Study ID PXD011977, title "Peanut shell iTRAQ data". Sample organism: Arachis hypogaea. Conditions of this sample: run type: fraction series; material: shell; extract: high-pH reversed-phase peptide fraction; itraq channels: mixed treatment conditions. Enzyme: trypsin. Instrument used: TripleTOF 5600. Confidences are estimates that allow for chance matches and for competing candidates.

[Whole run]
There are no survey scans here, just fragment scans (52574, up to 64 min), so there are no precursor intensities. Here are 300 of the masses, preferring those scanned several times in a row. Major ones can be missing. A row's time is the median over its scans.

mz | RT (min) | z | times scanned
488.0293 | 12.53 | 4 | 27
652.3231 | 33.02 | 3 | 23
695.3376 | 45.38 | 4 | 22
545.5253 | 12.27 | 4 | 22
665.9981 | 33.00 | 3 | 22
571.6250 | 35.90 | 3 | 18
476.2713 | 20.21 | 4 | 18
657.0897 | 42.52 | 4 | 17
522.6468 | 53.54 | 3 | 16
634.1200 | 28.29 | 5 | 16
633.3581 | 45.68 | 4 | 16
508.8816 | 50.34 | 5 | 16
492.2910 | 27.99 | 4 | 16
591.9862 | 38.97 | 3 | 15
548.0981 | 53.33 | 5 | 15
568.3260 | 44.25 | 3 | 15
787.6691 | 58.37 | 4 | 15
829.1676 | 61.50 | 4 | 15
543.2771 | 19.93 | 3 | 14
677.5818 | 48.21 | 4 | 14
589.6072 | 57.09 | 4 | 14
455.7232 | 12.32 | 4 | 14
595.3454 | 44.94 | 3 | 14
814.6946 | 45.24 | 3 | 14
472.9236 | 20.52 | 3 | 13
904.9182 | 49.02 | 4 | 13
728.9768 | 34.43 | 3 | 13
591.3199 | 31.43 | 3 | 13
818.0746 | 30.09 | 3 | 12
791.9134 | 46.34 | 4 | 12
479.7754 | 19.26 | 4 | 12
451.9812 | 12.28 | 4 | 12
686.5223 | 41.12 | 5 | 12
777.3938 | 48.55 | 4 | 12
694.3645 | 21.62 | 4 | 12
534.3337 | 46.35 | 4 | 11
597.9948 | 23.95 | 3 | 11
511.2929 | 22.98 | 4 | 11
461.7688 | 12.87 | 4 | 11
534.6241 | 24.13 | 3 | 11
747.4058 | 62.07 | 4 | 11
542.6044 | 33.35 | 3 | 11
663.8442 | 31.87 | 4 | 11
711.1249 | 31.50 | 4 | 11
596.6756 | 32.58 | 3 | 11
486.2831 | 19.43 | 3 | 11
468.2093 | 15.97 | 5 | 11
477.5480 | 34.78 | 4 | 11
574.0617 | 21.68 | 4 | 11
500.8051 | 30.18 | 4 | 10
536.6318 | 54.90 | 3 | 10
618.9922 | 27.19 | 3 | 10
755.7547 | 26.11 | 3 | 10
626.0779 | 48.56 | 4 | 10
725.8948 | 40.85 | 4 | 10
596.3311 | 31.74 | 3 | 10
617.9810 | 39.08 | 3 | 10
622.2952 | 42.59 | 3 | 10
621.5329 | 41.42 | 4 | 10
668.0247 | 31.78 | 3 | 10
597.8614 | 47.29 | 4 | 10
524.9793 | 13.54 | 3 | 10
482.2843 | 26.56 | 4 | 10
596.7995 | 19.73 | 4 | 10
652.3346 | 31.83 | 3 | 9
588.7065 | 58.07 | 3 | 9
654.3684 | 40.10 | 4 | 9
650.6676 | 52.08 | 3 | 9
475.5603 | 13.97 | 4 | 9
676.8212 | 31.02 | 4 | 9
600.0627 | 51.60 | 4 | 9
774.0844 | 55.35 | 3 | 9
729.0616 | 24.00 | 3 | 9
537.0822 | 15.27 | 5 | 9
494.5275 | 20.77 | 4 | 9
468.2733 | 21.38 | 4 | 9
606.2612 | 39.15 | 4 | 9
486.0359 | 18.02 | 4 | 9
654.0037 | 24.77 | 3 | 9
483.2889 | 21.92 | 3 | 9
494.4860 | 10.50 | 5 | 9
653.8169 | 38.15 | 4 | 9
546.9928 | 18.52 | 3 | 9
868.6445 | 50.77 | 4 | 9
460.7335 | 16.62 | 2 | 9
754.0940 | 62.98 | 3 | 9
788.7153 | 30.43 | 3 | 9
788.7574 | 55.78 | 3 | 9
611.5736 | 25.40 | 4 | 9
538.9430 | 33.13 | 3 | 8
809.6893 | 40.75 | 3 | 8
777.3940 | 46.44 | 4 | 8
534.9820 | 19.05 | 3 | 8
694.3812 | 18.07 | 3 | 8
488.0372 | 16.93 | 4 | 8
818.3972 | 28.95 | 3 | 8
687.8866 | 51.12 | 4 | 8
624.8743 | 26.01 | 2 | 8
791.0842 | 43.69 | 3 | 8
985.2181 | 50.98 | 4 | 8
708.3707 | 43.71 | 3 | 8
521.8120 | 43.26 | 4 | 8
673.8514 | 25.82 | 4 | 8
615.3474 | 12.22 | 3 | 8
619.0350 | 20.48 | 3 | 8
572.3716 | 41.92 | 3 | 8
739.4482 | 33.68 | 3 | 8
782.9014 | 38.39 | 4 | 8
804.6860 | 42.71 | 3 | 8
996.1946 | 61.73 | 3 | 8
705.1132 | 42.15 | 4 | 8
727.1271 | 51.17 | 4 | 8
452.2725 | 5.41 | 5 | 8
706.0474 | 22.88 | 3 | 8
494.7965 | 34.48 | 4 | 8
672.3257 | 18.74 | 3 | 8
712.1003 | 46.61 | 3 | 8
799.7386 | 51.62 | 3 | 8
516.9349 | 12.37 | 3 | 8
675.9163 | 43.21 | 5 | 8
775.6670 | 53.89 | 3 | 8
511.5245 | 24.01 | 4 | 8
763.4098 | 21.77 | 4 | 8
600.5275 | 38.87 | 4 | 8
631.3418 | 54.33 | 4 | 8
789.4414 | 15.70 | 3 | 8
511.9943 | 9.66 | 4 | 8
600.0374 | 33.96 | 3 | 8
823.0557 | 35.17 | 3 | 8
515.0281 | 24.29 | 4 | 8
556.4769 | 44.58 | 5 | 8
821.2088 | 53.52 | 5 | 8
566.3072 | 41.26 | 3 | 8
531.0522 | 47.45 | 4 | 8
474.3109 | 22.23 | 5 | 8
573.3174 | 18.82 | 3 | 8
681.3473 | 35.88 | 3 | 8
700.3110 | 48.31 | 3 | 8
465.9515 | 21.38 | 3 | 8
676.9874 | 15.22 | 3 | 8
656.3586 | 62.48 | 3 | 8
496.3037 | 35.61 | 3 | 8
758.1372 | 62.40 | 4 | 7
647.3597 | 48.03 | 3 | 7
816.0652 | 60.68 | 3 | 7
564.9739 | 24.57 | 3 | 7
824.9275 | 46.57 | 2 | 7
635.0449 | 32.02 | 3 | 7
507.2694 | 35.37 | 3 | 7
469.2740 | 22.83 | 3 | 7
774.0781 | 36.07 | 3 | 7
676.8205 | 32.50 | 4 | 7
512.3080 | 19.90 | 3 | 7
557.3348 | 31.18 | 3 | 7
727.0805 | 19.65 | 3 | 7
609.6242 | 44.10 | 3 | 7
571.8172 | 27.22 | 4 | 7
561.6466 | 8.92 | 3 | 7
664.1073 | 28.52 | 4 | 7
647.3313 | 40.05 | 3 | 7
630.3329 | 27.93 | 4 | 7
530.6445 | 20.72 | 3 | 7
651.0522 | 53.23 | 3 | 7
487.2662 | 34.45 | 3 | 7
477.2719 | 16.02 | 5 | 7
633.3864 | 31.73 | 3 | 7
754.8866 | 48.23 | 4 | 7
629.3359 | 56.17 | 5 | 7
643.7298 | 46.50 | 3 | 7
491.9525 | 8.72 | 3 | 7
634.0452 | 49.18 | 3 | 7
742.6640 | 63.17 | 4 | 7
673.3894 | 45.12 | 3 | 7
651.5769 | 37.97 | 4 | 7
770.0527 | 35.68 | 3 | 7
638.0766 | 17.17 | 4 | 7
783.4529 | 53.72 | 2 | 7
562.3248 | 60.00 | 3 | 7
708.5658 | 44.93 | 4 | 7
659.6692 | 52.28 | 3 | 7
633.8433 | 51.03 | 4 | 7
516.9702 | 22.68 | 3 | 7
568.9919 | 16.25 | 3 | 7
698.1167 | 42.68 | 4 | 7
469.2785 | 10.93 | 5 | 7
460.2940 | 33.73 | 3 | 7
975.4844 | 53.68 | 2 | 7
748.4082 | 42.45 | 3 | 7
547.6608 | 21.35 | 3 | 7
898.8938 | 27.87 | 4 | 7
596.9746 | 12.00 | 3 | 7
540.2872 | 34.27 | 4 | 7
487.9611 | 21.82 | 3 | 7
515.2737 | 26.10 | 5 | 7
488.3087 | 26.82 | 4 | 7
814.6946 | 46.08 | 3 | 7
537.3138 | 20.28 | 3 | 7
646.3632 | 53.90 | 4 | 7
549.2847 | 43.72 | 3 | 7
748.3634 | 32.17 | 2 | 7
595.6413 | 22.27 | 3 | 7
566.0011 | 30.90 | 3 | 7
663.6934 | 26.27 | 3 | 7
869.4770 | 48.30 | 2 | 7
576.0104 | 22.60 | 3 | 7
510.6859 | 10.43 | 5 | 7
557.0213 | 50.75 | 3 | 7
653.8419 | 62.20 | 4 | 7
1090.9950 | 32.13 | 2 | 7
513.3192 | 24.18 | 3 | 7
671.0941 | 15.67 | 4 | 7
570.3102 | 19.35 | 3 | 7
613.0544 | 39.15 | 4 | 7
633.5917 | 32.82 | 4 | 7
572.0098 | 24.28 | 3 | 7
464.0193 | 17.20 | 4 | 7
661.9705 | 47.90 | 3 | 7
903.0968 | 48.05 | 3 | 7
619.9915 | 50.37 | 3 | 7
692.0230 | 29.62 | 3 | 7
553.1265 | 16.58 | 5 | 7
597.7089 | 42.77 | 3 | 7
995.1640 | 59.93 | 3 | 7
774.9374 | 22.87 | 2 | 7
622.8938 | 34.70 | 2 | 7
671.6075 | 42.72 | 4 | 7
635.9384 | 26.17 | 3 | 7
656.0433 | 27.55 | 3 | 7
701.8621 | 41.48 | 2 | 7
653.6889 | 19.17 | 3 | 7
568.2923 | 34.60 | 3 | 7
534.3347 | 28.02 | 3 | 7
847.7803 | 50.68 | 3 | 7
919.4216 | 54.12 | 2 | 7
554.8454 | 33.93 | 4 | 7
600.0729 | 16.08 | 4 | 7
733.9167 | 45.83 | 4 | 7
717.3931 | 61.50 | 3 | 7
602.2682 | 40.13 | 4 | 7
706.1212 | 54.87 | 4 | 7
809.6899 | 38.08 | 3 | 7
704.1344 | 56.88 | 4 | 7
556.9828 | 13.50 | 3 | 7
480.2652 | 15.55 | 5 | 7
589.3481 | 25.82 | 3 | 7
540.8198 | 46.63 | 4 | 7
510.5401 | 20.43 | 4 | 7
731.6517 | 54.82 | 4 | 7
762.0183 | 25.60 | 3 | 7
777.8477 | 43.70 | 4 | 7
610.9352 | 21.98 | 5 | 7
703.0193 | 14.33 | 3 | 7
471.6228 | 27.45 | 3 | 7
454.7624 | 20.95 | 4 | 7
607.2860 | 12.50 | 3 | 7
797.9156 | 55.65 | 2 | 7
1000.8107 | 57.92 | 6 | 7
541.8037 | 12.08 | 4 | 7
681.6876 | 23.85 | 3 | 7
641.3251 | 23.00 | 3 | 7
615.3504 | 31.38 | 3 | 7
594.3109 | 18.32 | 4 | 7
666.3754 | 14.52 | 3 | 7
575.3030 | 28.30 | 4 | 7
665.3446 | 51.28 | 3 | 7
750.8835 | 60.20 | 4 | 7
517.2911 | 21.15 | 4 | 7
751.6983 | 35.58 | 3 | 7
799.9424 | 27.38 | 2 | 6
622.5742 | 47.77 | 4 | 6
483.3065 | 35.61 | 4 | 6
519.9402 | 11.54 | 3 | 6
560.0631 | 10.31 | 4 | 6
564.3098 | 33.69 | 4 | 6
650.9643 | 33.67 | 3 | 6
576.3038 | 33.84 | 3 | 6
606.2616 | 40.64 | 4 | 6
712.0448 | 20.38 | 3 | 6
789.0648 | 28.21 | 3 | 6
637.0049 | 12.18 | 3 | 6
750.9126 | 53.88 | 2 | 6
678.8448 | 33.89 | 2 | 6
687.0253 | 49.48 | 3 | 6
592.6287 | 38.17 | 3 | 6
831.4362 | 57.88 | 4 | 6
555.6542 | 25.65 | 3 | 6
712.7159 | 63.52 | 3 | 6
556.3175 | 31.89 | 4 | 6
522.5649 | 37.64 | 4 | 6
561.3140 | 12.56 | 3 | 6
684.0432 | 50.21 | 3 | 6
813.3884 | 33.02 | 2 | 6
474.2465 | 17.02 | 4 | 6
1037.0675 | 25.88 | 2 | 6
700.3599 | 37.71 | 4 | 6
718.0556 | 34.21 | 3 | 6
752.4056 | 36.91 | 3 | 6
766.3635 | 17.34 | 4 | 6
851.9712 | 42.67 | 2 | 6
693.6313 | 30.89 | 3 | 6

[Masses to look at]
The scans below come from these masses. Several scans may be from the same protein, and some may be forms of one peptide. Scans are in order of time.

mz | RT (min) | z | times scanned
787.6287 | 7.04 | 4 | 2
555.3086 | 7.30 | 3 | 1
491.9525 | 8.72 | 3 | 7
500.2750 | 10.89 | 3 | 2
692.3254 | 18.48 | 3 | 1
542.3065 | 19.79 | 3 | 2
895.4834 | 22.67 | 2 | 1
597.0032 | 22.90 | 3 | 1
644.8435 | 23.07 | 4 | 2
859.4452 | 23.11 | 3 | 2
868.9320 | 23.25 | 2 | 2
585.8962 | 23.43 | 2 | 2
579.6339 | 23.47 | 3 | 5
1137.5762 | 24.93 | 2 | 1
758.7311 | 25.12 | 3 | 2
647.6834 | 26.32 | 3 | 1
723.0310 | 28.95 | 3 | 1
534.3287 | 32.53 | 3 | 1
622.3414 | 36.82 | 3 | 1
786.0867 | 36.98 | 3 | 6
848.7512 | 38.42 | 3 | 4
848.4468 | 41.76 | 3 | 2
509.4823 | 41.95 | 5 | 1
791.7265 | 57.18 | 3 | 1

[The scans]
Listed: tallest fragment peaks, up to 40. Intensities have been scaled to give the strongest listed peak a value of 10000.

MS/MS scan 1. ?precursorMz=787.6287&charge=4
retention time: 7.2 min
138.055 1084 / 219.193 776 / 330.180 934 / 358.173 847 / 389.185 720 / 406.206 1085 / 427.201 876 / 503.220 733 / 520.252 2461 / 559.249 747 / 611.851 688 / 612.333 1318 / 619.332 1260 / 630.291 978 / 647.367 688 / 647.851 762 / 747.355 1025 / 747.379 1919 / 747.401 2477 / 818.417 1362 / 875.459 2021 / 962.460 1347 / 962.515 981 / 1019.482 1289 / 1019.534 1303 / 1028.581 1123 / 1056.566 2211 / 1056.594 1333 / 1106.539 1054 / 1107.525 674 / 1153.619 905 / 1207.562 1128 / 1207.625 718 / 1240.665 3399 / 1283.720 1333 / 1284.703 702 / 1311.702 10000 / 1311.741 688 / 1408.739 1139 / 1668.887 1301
First choice: [iTRAQ8plex]-NRPPSAEPSAPPYSGGATSGSGAGAVNSGSR (probable, 90%)
Peak identities: 406.206: y4; 520.252: y5; 747.379: y8; 818.417: y9; 962.460: y11; 1019.482: y12; 1106.539: y13; 1207.562: y14; 1056.566: b7; 1153.619: b8; 1240.665: b9; 1311.702: b10; 1408.739: b11; 1668.887: b13; 389.185: y4-NH3; 503.220: y5-NH3; 647.851: b10-NH3^2; 1028.581: a7; 358.173: VNSG internal; 559.249: PPYSGG internal

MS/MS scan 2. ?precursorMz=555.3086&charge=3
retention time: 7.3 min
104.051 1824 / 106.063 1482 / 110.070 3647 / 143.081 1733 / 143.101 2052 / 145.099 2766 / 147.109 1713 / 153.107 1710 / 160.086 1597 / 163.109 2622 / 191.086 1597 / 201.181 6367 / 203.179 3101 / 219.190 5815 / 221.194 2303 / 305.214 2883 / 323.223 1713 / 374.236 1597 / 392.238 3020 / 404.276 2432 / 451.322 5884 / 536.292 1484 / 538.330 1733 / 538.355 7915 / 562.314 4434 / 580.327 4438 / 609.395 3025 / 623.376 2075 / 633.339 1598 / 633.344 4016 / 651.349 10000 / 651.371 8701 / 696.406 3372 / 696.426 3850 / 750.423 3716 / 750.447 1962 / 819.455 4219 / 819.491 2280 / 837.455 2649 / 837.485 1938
First choice: [iTRAQ8plex]-SSTAVSMSASK[iTRAQ8plex] (confident, 99%)
Peak identities: 451.322: y1; 538.355: y2; 609.395: y3; 696.426: y4; 392.238: b1; 580.327: b3; 651.371: b4; 750.423: b5; 837.455: b6; 562.314: b3-H2O; 633.344: b4-H2O; 819.455: b6-H2O; 104.051: M immonium; 305.214: cleaved tag

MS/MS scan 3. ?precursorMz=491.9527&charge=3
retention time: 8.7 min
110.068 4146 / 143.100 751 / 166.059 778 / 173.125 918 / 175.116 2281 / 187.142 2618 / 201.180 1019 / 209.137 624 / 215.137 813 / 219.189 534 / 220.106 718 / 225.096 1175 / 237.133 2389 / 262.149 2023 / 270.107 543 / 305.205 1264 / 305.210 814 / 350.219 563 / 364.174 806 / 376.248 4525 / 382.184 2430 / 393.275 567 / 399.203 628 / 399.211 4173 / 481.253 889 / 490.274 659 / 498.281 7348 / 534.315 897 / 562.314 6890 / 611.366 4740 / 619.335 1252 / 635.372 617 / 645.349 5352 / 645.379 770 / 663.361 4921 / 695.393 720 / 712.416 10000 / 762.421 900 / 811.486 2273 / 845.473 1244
First choice: [iTRAQ8plex]-ADATVTIVHSR (confident, 99%)
Peak identities: 175.116: y1; 262.149: y2; 399.211: y3; 498.281: y4; 611.366: y5; 712.416: y6; 811.486: y7; 376.248: b1; 562.314: b3; 663.361: b4; 762.421: b5; 382.184: y3-NH3; 481.253: y4-NH3; 695.393: y6-NH3; 645.349: b4-H2O; 845.473: b6-H2O; 534.315: a3; 187.142: TI-CO internal; 215.137: TI internal; 225.096: HS internal; 237.133: VH internal; 350.219: IVH internal; 110.068: H immonium; 305.210: cleaved tag

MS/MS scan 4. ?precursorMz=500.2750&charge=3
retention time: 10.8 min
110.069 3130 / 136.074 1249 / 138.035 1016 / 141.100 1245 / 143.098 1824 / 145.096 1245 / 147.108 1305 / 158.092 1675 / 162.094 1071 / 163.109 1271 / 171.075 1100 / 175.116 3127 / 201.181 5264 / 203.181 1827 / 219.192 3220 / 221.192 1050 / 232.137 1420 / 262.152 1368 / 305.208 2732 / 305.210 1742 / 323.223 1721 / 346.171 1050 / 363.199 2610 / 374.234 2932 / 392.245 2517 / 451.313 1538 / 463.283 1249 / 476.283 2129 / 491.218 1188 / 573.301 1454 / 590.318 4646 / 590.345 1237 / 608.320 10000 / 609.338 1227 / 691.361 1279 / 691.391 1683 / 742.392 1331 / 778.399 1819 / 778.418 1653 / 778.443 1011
First choice: [iTRAQ8plex]-STDLSTNLTSR (confident, 99%)
Peak identities: 175.116: y1; 262.152: y2; 363.199: y3; 476.283: y4; 590.318: y5; 778.399: y7; 392.245: b1; 608.320: b3; 158.092: y1-NH3; 346.171: y3-NH3; 573.301: y5-NH3

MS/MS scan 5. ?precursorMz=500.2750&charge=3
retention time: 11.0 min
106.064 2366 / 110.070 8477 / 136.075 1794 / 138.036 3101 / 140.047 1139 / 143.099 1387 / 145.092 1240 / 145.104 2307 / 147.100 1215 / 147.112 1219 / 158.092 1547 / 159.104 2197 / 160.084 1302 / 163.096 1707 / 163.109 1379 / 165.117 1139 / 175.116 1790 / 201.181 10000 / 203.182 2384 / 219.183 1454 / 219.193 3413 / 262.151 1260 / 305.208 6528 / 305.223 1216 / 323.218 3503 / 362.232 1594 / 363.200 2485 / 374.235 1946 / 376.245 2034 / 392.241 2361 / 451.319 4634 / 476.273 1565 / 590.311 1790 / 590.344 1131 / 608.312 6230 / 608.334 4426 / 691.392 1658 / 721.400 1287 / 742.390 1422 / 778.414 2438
The same precursor as scan 4 and at about the same time. Recurring here: that scan's b1, b3, y1, y2, y3, y4 and y7.
First choice: [iTRAQ8plex]-STDLSTNLTSR (confident, 99%)
Peak identities: 175.116: y1; 262.151: y2; 363.200: y3; 476.273: y4; 778.414: y7; 392.241: b1; 608.312: b3; 721.400: b4; 158.092: y1-NH3; 590.311: b3-H2O; 305.208: cleaved tag

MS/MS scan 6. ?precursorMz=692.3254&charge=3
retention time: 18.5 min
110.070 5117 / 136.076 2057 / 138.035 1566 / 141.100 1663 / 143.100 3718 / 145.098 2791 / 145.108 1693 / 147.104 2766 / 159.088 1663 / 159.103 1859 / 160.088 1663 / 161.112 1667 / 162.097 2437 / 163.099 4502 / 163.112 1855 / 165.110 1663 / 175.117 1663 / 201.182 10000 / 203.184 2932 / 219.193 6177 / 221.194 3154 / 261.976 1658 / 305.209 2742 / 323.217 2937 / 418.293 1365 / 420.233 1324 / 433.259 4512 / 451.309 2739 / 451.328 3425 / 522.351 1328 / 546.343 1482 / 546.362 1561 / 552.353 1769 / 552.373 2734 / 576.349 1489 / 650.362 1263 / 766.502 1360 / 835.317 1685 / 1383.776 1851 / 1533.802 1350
First choice: unidentified

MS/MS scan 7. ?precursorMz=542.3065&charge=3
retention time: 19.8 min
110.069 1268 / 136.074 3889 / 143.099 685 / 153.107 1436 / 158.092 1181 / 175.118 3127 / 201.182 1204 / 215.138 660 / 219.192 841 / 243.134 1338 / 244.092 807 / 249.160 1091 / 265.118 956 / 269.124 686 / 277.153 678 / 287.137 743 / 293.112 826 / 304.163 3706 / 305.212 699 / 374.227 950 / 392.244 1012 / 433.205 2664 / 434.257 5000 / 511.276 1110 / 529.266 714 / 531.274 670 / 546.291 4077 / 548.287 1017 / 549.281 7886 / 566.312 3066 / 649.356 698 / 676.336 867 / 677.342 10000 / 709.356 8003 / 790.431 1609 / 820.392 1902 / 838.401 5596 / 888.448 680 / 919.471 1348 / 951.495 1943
First choice: [iTRAQ8plex]-SHLMDLLHAQR (possible, 60%)
Peak identities: 175.118: y1; 511.276: y4; 392.244: b1; 888.448: b5; 158.092: y1-NH3; 110.069: H immonium; 305.212: cleaved tag
Looks chimeric with: [iTRAQ8plex]-EDQLEYLEER, 3+, precursor 543.28. Ions: 304.163: y2; 433.205: y3; 546.291: y4; 549.281: b2; 677.342: b3; 709.356: y5; 919.471: b5

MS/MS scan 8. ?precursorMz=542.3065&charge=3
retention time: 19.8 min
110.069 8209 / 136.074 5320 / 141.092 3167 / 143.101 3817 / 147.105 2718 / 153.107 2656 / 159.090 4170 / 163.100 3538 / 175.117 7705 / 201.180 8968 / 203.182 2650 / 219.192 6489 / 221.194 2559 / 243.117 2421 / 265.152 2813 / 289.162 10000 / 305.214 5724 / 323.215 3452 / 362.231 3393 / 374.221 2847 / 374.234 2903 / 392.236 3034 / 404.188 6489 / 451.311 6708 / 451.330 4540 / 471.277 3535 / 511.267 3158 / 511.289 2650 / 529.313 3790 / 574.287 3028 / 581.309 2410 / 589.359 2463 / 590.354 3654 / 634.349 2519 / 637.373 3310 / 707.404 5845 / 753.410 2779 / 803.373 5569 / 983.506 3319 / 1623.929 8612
First choice: [iTRAQ8plex]-SHLMDLLHAQR (confident, 99%)
Peak identities: 175.117: y1; 374.221: y3; 511.267: y4; 983.506: y8; 392.236: b1; 529.313: b2; 265.152: b2^2; 511.289: b2-H2O; 110.069: H immonium

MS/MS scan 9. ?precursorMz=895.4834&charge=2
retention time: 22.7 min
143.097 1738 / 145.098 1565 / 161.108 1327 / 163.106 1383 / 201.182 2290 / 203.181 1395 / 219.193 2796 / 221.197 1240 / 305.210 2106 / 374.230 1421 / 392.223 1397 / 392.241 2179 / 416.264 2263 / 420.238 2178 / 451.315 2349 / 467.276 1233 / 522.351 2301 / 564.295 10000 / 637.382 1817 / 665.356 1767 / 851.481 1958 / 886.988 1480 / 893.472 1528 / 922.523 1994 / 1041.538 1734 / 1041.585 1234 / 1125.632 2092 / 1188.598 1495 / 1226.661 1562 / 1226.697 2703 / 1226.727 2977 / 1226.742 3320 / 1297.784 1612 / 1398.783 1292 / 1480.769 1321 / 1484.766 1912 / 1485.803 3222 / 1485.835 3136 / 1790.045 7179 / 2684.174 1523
First choice: no peptide assigned

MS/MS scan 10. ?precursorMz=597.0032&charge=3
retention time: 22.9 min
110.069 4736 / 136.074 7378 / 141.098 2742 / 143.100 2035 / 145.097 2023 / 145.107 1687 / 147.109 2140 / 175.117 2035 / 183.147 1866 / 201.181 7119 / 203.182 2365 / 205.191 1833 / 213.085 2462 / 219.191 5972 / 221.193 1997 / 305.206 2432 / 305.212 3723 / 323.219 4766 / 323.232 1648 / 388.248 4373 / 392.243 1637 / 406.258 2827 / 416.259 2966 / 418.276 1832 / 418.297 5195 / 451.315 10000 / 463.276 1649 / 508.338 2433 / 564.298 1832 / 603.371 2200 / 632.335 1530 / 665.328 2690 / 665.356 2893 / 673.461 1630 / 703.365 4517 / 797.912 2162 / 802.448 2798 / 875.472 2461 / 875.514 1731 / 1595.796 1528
First choice: [iTRAQ8plex]-SGNTPILVATDVAAR (probable, 90%)
Peak identities: 175.117: y1; 416.259: y4; 632.335: y6; 703.365: y7; 802.448: y8; 392.243: b1; 305.212: cleaved tag

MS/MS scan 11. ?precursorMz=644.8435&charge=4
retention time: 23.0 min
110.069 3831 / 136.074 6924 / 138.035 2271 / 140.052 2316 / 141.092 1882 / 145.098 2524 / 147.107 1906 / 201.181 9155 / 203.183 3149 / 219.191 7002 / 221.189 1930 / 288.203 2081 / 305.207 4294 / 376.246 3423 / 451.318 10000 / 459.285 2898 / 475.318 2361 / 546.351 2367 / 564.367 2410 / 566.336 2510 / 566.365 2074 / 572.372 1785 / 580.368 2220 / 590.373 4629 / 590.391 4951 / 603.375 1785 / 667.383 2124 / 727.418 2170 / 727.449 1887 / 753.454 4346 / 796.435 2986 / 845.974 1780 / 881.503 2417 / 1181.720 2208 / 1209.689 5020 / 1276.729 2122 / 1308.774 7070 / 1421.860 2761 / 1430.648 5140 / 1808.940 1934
First choice: [iTRAQ8plex]-ATLYQNTLGGDGSVVETDK[iTRAQ8plex] (confident, 99%)
Peak identities: 451.318: y1; 566.336: y2; 667.383: y3; 796.435: y4; 376.246: b1; 590.373: b3; 753.454: b4; 881.503: b5; 1209.689: b8; 459.285: b2-H2O; 572.372: b3-H2O; 136.074: Y immonium

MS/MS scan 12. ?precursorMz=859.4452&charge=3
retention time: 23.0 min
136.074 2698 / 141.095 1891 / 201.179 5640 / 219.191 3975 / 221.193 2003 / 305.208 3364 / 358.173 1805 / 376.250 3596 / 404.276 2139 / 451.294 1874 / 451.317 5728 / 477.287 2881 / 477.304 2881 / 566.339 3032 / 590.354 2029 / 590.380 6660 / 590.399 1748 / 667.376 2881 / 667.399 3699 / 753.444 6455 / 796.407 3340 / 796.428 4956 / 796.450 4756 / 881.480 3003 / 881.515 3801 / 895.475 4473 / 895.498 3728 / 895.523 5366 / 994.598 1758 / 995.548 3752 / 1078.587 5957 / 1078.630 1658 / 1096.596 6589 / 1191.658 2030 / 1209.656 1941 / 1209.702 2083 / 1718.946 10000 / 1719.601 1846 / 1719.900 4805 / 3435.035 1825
Same neutral mass as scan 11, in a different charge state and at about the same time. The peaks in common include scan 11's b1, b3, b4, b5, y1, y2 and y4.
First choice: [iTRAQ8plex]-ATLYQNTLGGDGSVVETDK[iTRAQ8plex] (confident, 99%)
Peak identities: 451.317: y1; 566.339: y2; 667.399: y3; 796.428: y4; 895.498: y5; 376.250: b1; 477.304: b2; 590.380: b3; 753.444: b4; 881.515: b5; 995.548: b6; 1096.596: b7; 1209.656: b8; 1078.587: b7-H2O; 1191.658: b8-H2O; 136.074: Y immonium

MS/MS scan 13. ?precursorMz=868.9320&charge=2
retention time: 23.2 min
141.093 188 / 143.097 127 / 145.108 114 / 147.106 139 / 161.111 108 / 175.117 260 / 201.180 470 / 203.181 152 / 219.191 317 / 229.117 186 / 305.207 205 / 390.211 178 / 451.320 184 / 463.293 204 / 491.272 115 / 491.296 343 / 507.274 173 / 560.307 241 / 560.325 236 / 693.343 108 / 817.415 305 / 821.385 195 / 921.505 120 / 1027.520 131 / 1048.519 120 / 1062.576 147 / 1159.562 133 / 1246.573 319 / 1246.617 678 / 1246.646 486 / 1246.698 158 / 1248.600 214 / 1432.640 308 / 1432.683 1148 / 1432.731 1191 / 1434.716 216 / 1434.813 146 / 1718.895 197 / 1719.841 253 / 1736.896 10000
First choice: [iTRAQ8plex]-WSNEVQEAVQSR (probable, 90%)
Peak identities: 175.117: y1; 390.211: y3; 560.307: y5; 817.415: y7; 1159.562: y10; 1246.617: y11; 491.296: b1; 1048.519: b6; 1248.600: b8; 1027.520: y9-H2O; 463.293: a1

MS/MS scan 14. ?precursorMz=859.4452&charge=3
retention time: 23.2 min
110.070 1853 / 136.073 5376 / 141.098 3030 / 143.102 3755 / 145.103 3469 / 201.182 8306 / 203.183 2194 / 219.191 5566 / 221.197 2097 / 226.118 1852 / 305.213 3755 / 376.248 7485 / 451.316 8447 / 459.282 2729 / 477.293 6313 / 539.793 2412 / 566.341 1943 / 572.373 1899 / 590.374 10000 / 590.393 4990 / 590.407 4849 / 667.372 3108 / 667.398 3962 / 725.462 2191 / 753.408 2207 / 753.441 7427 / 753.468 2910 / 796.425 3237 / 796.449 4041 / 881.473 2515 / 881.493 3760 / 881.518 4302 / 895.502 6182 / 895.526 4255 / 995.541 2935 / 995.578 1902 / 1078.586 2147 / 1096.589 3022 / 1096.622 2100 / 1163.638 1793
The same precursor as scan 12 and at about the same time. Recurring here: that scan's b4, b6, b7, y1, y2, y3, y4 and y5.
First choice: [iTRAQ8plex]-ATLYQNTLGGDGSVVETDK[iTRAQ8plex] (confident, 99%)
Peak identities: 451.316: y1; 566.341: y2; 667.398: y3; 796.425: y4; 895.502: y5; 376.248: b1; 477.293: b2; 590.374: b3; 753.441: b4; 881.493: b5; 995.541: b6; 1096.589: b7; 459.282: b2-H2O; 572.373: b3-H2O; 1078.586: b7-H2O; 136.073: Y immonium; 305.213: cleaved tag

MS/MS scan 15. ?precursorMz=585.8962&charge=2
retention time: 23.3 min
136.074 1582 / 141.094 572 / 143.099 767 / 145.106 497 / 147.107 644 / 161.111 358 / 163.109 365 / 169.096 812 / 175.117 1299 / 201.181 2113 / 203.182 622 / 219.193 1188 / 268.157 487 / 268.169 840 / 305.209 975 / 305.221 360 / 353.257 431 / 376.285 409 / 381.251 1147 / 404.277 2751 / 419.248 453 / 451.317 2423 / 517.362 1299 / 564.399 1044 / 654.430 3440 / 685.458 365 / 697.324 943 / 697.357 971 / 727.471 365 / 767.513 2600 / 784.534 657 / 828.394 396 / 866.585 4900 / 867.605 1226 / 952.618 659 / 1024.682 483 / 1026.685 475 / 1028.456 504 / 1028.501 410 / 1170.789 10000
First choice: [iTRAQ8plex]-VLPAVIVR (confident, 99%)
Peak identities: 175.117: y1; 654.430: y6; 767.513: y7; 404.277: b1; 517.362: b2; 685.458: b4; 784.534: b5; 376.285: a1; 1170.789: parent; 381.251: LPAV internal

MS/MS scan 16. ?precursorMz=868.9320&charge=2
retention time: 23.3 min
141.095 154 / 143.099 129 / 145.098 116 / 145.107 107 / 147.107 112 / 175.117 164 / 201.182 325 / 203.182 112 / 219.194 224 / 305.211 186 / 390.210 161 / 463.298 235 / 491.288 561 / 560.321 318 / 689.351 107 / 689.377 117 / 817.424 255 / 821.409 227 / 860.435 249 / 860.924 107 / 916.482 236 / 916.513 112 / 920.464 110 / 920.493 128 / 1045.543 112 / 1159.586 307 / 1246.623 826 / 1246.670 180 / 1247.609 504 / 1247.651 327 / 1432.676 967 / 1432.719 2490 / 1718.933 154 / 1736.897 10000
The same precursor as scan 13 and at about the same time. Recurring here: scan 13's b1, y1, y3, y7, y10 and y11.
First choice: [iTRAQ8plex]-WSNEVQEAVQSR (confident, 99%)
Peak identities: 175.117: y1; 390.210: y3; 560.321: y5; 689.351: y6; 817.424: y7; 916.482: y8; 1045.543: y9; 1159.586: y10; 1246.623: y11; 491.288: b1; 821.409: b4; 920.464: b5; 463.298: a1; 860.435: parent-NH3^2; 1736.897: parent; 305.211: cleaved tag

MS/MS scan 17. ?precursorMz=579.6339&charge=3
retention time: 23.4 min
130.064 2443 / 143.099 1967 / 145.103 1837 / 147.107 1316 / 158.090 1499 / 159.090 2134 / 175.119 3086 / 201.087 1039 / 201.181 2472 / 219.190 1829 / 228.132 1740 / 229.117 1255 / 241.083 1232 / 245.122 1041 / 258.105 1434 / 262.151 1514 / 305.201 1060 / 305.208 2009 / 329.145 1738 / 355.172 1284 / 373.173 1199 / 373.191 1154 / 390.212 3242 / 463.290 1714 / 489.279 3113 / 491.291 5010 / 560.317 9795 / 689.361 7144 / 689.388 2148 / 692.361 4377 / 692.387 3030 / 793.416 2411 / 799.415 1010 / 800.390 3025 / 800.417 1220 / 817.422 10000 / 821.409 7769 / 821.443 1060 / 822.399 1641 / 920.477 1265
The same neutral mass as scan 13, in a different charge state and at about the same time. Shared peaks include scan 13's b1, y1, y3, y5 and y7.
First choice: [iTRAQ8plex]-WSNEVQEAVQSR (confident, 99%)
Peak identities: 175.119: y1; 262.151: y2; 390.212: y3; 489.279: y4; 560.317: y5; 689.361: y6; 817.422: y7; 491.291: b1; 692.361: b3; 821.409: b4; 920.477: b5; 158.090: y1-NH3; 245.122: y2-NH3; 799.415: y7-H2O; 800.390: y7-NH3; 463.290: a1; 793.416: a4; 201.087: EA internal; 229.117: EV internal; 329.145: QEA internal; 159.090: W immonium

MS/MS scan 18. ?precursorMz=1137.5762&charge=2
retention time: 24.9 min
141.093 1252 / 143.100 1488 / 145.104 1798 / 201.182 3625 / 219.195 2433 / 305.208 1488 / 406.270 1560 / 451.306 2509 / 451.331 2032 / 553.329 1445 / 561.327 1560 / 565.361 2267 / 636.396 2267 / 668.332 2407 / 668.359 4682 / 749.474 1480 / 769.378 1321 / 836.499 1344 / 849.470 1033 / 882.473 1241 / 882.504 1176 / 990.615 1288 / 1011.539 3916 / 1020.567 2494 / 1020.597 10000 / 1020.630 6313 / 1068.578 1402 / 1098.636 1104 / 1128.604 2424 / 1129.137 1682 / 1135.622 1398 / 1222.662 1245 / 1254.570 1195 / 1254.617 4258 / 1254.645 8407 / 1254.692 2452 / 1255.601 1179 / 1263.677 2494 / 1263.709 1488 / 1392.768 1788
First choice: [iTRAQ8plex]-TFDTLEGADPSSLANK[iTRAQ8plex] (confident, 99%)
Peak identities: 565.361: y2; 636.396: y3; 749.474: y4; 836.499: y5; 1020.597: y7; 1135.622: y8; 1263.677: y10; 553.329: b2; 668.359: b3; 882.473: b5; 1011.539: b6; 1254.617: b9; 1128.604: parent-H2O^2

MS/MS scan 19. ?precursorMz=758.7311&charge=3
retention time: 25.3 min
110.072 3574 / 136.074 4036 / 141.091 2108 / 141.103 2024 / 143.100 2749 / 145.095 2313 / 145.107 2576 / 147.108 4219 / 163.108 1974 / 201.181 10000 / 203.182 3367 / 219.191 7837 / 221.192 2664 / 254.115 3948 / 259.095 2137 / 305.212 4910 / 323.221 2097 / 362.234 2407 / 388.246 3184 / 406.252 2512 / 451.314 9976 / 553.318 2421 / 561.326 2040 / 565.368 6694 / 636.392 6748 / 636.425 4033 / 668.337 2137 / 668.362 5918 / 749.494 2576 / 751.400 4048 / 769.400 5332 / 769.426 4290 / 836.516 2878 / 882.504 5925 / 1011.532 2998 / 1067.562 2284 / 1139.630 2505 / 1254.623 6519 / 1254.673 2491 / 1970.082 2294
The same neutral mass as scan 18, at another charge and at about the same time. The peaks in common include that scan's b2, b3, b6, b9, y2, y3 and y5.
First choice: [iTRAQ8plex]-TFDTLEGADPSSLANK[iTRAQ8plex] (confident, 99%)
Peak identities: 451.314: y1; 565.368: y2; 636.392: y3; 749.494: y4; 836.516: y5; 553.318: b2; 668.362: b3; 769.400: b4; 882.504: b5; 1011.532: b6; 1254.623: b9; 751.400: b4-H2O; 305.212: cleaved tag

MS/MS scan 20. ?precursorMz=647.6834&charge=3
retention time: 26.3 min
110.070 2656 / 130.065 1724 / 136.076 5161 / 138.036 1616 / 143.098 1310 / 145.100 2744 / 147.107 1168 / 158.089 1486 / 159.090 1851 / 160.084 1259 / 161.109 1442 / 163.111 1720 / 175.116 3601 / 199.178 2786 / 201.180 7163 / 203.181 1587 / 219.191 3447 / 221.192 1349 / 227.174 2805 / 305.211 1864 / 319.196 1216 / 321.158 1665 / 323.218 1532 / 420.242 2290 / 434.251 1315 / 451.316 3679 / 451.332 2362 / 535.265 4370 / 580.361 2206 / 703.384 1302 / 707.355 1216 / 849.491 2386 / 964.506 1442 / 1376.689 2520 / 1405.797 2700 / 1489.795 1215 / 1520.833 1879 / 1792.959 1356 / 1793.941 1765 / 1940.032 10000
First choice: [iTRAQ8plex]-DDATIRDGVELIYR as its M+1 isotope (confident, 99%)
Peak identities: 175.116: y1; 849.491: y7; 964.506: y8; 1405.797: y12; 703.384: y12^2; 1520.833: y13; 420.242: b1; 535.265: b2; 707.355: b4; 1376.689: b10; 1489.795: b11; 321.158: y2-NH3; 136.076: Y immonium

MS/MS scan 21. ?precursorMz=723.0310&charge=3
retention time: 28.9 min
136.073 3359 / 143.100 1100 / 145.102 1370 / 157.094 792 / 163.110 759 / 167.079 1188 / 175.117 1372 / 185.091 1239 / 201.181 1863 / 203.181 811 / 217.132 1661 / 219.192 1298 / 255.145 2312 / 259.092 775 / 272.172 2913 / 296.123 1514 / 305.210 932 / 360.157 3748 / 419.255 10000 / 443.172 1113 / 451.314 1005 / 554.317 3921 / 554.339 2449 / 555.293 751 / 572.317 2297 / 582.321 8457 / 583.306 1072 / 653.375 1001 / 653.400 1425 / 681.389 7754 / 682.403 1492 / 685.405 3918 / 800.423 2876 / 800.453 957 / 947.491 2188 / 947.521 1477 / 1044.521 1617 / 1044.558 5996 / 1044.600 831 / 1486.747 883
First choice: [iTRAQ8plex]-NYVPSEEPFDINSVPR (confident, 99%)
Peak identities: 175.117: y1; 272.172: y2; 572.317: y5; 685.405: y6; 800.423: y7; 947.491: y8; 1044.558: y9; 419.255: b1; 582.321: b2; 681.389: b3; 255.145: y2-NH3; 555.293: y5-NH3; 554.317: a2; 653.400: a3; 185.091: PS internal; 259.092: EE internal; 360.157: PFD internal; 136.073: Y immonium

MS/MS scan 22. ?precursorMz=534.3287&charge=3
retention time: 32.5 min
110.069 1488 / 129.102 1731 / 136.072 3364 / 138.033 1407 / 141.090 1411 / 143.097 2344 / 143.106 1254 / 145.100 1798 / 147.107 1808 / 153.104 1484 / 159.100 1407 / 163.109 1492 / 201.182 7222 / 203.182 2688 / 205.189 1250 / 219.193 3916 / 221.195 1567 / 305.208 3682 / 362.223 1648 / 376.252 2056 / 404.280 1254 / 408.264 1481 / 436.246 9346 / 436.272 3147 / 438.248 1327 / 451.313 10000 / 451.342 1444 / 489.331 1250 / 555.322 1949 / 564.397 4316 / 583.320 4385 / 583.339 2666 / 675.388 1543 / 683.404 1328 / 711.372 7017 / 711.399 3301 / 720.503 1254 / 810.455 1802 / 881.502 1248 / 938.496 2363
First choice: [iTRAQ8plex]-MFQVAGVLK[iTRAQ8plex] (confident, 99%)
Peak identities: 451.313: y1; 564.397: y2; 720.503: y4; 436.246: b1; 583.320: b2; 711.372: b3; 810.455: b4; 881.502: b5; 938.496: b6; 408.264: a1; 555.322: a2; 305.208: cleaved tag

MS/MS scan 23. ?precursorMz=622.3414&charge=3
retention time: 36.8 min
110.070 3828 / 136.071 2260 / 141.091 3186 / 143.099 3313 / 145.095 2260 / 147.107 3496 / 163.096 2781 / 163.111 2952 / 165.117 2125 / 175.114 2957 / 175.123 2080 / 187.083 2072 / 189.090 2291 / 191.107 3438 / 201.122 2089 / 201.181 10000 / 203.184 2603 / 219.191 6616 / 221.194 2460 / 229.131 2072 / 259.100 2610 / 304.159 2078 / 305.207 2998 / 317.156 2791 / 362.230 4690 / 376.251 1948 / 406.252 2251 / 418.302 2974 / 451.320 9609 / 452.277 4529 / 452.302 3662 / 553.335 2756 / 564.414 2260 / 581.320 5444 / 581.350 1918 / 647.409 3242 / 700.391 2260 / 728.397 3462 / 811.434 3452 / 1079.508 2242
First choice: [iTRAQ8plex]-FEFTLDEDLK[iTRAQ8plex] (probable, 90%)
Peak identities: 451.320: y1; 452.277: b1; 581.320: b2; 728.397: b3; 811.434: b4-H2O; 553.335: a2; 700.391: a3

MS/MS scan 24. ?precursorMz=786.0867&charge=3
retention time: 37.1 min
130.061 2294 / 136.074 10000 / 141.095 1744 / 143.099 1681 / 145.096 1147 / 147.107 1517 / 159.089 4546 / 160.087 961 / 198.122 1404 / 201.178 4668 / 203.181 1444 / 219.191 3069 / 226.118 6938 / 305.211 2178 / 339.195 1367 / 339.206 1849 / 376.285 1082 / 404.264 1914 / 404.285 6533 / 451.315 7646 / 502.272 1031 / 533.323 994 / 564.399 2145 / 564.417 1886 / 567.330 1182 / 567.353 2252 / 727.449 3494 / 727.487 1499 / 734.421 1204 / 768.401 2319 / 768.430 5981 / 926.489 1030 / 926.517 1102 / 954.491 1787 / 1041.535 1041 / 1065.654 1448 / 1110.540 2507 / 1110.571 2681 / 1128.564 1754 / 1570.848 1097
First choice: [iTRAQ8plex]-VYSNWSSYPQLYIK[iTRAQ8plex] (confident, 99%)
Peak identities: 451.315: y1; 564.399: y2; 1065.654: y6; 404.285: b1; 567.353: b2; 768.430: b4; 954.491: b5; 1041.535: b6; 1128.564: b7; 1570.848: y10-H2O; 1110.540: b7-H2O; 376.285: a1; 198.122: PQ-CO internal; 226.118: PQ internal; 339.206: PQL internal; 136.074: Y immonium; 305.211: cleaved tag

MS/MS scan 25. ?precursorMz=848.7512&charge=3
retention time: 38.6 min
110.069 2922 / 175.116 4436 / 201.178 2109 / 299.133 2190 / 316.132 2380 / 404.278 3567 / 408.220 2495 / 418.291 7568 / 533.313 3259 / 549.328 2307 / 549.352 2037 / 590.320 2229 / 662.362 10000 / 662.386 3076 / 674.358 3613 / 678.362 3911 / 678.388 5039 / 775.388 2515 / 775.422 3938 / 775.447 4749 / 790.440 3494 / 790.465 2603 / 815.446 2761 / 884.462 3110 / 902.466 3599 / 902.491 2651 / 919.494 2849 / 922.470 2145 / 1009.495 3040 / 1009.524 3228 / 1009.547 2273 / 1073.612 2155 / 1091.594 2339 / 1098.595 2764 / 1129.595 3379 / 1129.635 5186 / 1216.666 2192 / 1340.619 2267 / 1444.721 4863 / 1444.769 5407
First choice: [iTRAQ8plex]-VEEISQTIDSESFTAQNSVR (probable, 90%)
Peak identities: 175.116: y1; 674.358: y6; 922.470: y8; 1009.495: y9; 1340.619: y12; 404.278: b1; 662.362: b3; 775.447: b4; 1091.594: b7

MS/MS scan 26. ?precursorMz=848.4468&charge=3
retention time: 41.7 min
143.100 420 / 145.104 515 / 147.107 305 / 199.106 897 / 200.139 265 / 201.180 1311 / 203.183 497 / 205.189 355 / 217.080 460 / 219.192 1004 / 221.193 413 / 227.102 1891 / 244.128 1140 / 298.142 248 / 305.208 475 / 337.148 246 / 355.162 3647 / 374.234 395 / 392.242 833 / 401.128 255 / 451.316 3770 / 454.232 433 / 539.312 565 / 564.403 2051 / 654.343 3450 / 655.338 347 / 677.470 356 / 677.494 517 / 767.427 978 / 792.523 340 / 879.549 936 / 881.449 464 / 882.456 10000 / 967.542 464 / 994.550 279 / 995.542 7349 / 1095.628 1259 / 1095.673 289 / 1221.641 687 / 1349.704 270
First choice: [iTRAQ8plex]-SFDIDLPEQVSESDLIK[iTRAQ8plex] (confident, 99%)
Peak identities: 451.316: y1; 564.403: y2; 677.494: y3; 792.523: y4; 879.549: y5; 1095.628: y7; 392.242: b1; 539.312: b2; 654.343: b3; 767.427: b4; 882.456: b5; 995.542: b6; 1221.641: b8; 1349.704: b9; 967.542: a6; 227.102: PE internal; 355.162: PEQ internal; 454.232: PEQV internal

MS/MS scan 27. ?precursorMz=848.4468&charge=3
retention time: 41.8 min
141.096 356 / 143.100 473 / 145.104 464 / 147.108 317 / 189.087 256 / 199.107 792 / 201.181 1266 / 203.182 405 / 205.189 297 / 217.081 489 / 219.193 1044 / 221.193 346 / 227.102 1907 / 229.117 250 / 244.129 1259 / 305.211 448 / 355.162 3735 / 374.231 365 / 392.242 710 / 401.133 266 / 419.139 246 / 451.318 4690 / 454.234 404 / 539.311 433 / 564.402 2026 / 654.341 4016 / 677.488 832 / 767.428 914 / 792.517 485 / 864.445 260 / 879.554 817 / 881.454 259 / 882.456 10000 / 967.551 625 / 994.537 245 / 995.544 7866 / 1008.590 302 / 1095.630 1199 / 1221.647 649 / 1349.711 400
The same precursor as scan 26 and at about the same time. Shared peaks include that scan's b8, b9, y1, y2, y3, y4, y5 and y7.
First choice: [iTRAQ8plex]-SFDIDLPEQVSESDLIK[iTRAQ8plex] (confident, 99%)
Peak identities: 451.318: y1; 564.402: y2; 677.488: y3; 792.517: y4; 879.554: y5; 1008.590: y6; 1095.630: y7; 392.242: b1; 539.311: b2; 654.341: b3; 767.428: b4; 882.456: b5; 995.544: b6; 1221.647: b8; 1349.711: b9; 994.537: y15-NH3^2; 864.445: b5-H2O; 967.551: a6; 189.087: SE-CO internal; 199.107: PE-CO internal; 217.081: SE internal; 227.102: PE internal; 229.117: DI internal; 355.162: PEQ internal; 419.139: SESD internal; 454.234: PEQV internal

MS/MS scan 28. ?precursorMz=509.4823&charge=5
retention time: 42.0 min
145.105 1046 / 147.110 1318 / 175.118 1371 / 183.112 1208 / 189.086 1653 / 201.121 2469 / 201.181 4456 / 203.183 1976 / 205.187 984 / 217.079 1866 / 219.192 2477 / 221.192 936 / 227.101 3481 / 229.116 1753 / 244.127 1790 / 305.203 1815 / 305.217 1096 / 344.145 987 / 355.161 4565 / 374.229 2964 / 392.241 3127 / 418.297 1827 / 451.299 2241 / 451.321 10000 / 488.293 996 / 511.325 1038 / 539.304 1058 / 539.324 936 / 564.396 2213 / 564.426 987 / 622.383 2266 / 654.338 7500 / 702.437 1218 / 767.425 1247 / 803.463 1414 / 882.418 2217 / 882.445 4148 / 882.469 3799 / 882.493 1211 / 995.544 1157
The same neutral mass as scan 26, at another charge and at about the same time. Recurring here: scan 26's b1, b2, b3, b4, b5, b6, y1 and y2.
First choice: [iTRAQ8plex]-SFDIDLPEQVSESDLIK[iTRAQ8plex] (confident, 99%)
Peak identities: 451.321: y1; 564.396: y2; 392.241: b1; 539.304: b2; 654.338: b3; 767.425: b4; 882.445: b5; 995.544: b6; 511.325: a2; 344.145: DID internal; 355.161: PEQ internal

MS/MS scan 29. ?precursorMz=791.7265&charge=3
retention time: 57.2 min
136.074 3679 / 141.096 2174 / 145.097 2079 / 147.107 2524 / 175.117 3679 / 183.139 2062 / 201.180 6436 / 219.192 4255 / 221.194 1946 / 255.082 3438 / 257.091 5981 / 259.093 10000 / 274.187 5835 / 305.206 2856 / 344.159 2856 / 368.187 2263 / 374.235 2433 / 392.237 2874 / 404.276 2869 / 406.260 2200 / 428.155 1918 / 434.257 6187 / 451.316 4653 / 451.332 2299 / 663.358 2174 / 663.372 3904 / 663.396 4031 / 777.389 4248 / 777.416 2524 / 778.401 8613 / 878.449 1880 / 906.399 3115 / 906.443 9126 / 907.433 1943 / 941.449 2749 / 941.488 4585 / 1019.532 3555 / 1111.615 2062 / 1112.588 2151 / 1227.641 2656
First choice: [iTRAQ8plex]-ELDDELQDGLYDFLEVR (confident, 99%)
Peak identities: 175.117: y1; 274.187: y2; 663.372: y5; 778.401: y6; 941.488: y7; 434.257: b1; 777.389: b4; 906.443: b5; 1019.532: b6; 406.260: a1; 136.074: Y immonium

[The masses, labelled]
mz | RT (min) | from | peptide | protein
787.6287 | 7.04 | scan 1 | [iTRAQ8plex]-NRPPSAEPSAPPYSGGATSGSGAGAVNSGSR | RNA helicase (A0A445DKD8)
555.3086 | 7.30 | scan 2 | [iTRAQ8plex]-SSTAVSMSASK[iTRAQ8plex] | a variant or close relative of BAH domain-containing protein (A0A444Z2D4)
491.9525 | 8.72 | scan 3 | [iTRAQ8plex]-ADATVTIVHSR | Uncharacterized protein (A0A444YI88)
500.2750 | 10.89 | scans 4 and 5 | [iTRAQ8plex]-STDLSTNLTSR | a variant or close relative of Thioredoxin domain-containing protein (A0A444ZWJ4)
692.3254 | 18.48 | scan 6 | unknown | -
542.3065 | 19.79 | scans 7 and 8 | [iTRAQ8plex]-SHLMDLLHAQR | RNA helicase (A0A445DKD8)
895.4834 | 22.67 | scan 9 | unknown | -
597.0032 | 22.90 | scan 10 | [iTRAQ8plex]-SGNTPILVATDVAAR | RNA helicase (A0A445DKD8)
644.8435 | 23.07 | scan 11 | [iTRAQ8plex]-ATLYQNTLGGDGSVVETDK[iTRAQ8plex] | Coatomer subunit gamma (A0A445E3K4)
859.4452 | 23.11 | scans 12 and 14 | [iTRAQ8plex]-ATLYQNTLGGDGSVVETDK[iTRAQ8plex] | Coatomer subunit gamma (A0A445E3K4)
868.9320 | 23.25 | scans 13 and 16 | [iTRAQ8plex]-WSNEVQEAVQSR | Coatomer subunit gamma (A0A445E3K4)
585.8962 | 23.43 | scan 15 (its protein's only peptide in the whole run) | [iTRAQ8plex]-VLPAVIVR | 60S ribosomal protein L23 (A0A445AFG1) (rests on one peptide)
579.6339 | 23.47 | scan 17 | [iTRAQ8plex]-WSNEVQEAVQSR | Coatomer subunit gamma (A0A445E3K4)
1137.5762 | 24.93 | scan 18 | [iTRAQ8plex]-TFDTLEGADPSSLANK[iTRAQ8plex] | Thioredoxin domain-containing protein (A0A444ZWJ4)
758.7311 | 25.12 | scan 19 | [iTRAQ8plex]-TFDTLEGADPSSLANK[iTRAQ8plex] | Thioredoxin domain-containing protein (A0A444ZWJ4)
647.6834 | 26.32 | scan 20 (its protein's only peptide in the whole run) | [iTRAQ8plex]-DDATIRDGVELIYR as its M+1 isotope | protein-disulfide reductase (A0A445CCM1) (rests on one peptide)
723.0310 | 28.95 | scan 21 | [iTRAQ8plex]-NYVPSEEPFDINSVPR | Coatomer subunit gamma (A0A445E3K4)
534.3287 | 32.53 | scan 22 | [iTRAQ8plex]-MFQVAGVLK[iTRAQ8plex] | BAH domain-containing protein (A0A444Z2D4)
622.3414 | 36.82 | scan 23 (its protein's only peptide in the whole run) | [iTRAQ8plex]-FEFTLDEDLK[iTRAQ8plex] | Poly A polymerase head domain-containing protein (A0A445B860) (rests on one peptide)
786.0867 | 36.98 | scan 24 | [iTRAQ8plex]-VYSNWSSYPQLYIK[iTRAQ8plex] | Thioredoxin domain-containing protein (A0A444ZWJ4)
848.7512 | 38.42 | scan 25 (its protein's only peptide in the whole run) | [iTRAQ8plex]-VEEISQTIDSESFTAQNSVR | Plastid lipid-associated protein/fibrillin conserved domain-containing protein (A0A445DJV5) (rests on one peptide)
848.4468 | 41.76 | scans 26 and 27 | [iTRAQ8plex]-SFDIDLPEQVSESDLIK[iTRAQ8plex] | Uncharacterized protein (A0A444YI88)
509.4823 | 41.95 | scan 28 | [iTRAQ8plex]-SFDIDLPEQVSESDLIK[iTRAQ8plex] | Uncharacterized protein (A0A444YI88)
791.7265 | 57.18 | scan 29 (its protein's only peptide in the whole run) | [iTRAQ8plex]-ELDDELQDGLYDFLEVR | Mitochondrial glycoprotein family protein (A0A445BQK8) (rests on one peptide)

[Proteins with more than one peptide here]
- Scans 1, 8 and 10: 3 peptides of RNA helicase (Ahy_A04g021429, A0A445DKD8). These scans cover residues 46-76, 393-403 and 459-473 of its 605 residues. Scan 7 may belong here too.
- Scans 2 and 22: 2 peptides of BAH domain-containing protein (Ahy_B05g075955, A0A444Z2D4) or of its close relatives.
- Scans 3, 26, 27 and 28: 2 peptides of Uncharacterized protein (Ahy_B06g080530, A0A444YI88). These scans cover residues 132-148 and 284-294 of its 395 residues.
- Scans 4, 5, 18, 19 and 24: 3 peptides of Thioredoxin domain-containing protein (Ahy_B03g063225, A0A444ZWJ4) or of its close relatives.
- Scans 11, 12, 13, 14, 16, 17 and 21: 3 peptides of Coatomer subunit gamma (Ahy_A03g016545, A0A445E3K4). These scans cover residues 179-190, 1414-1432 and 1455-1470 of its 1768 residues.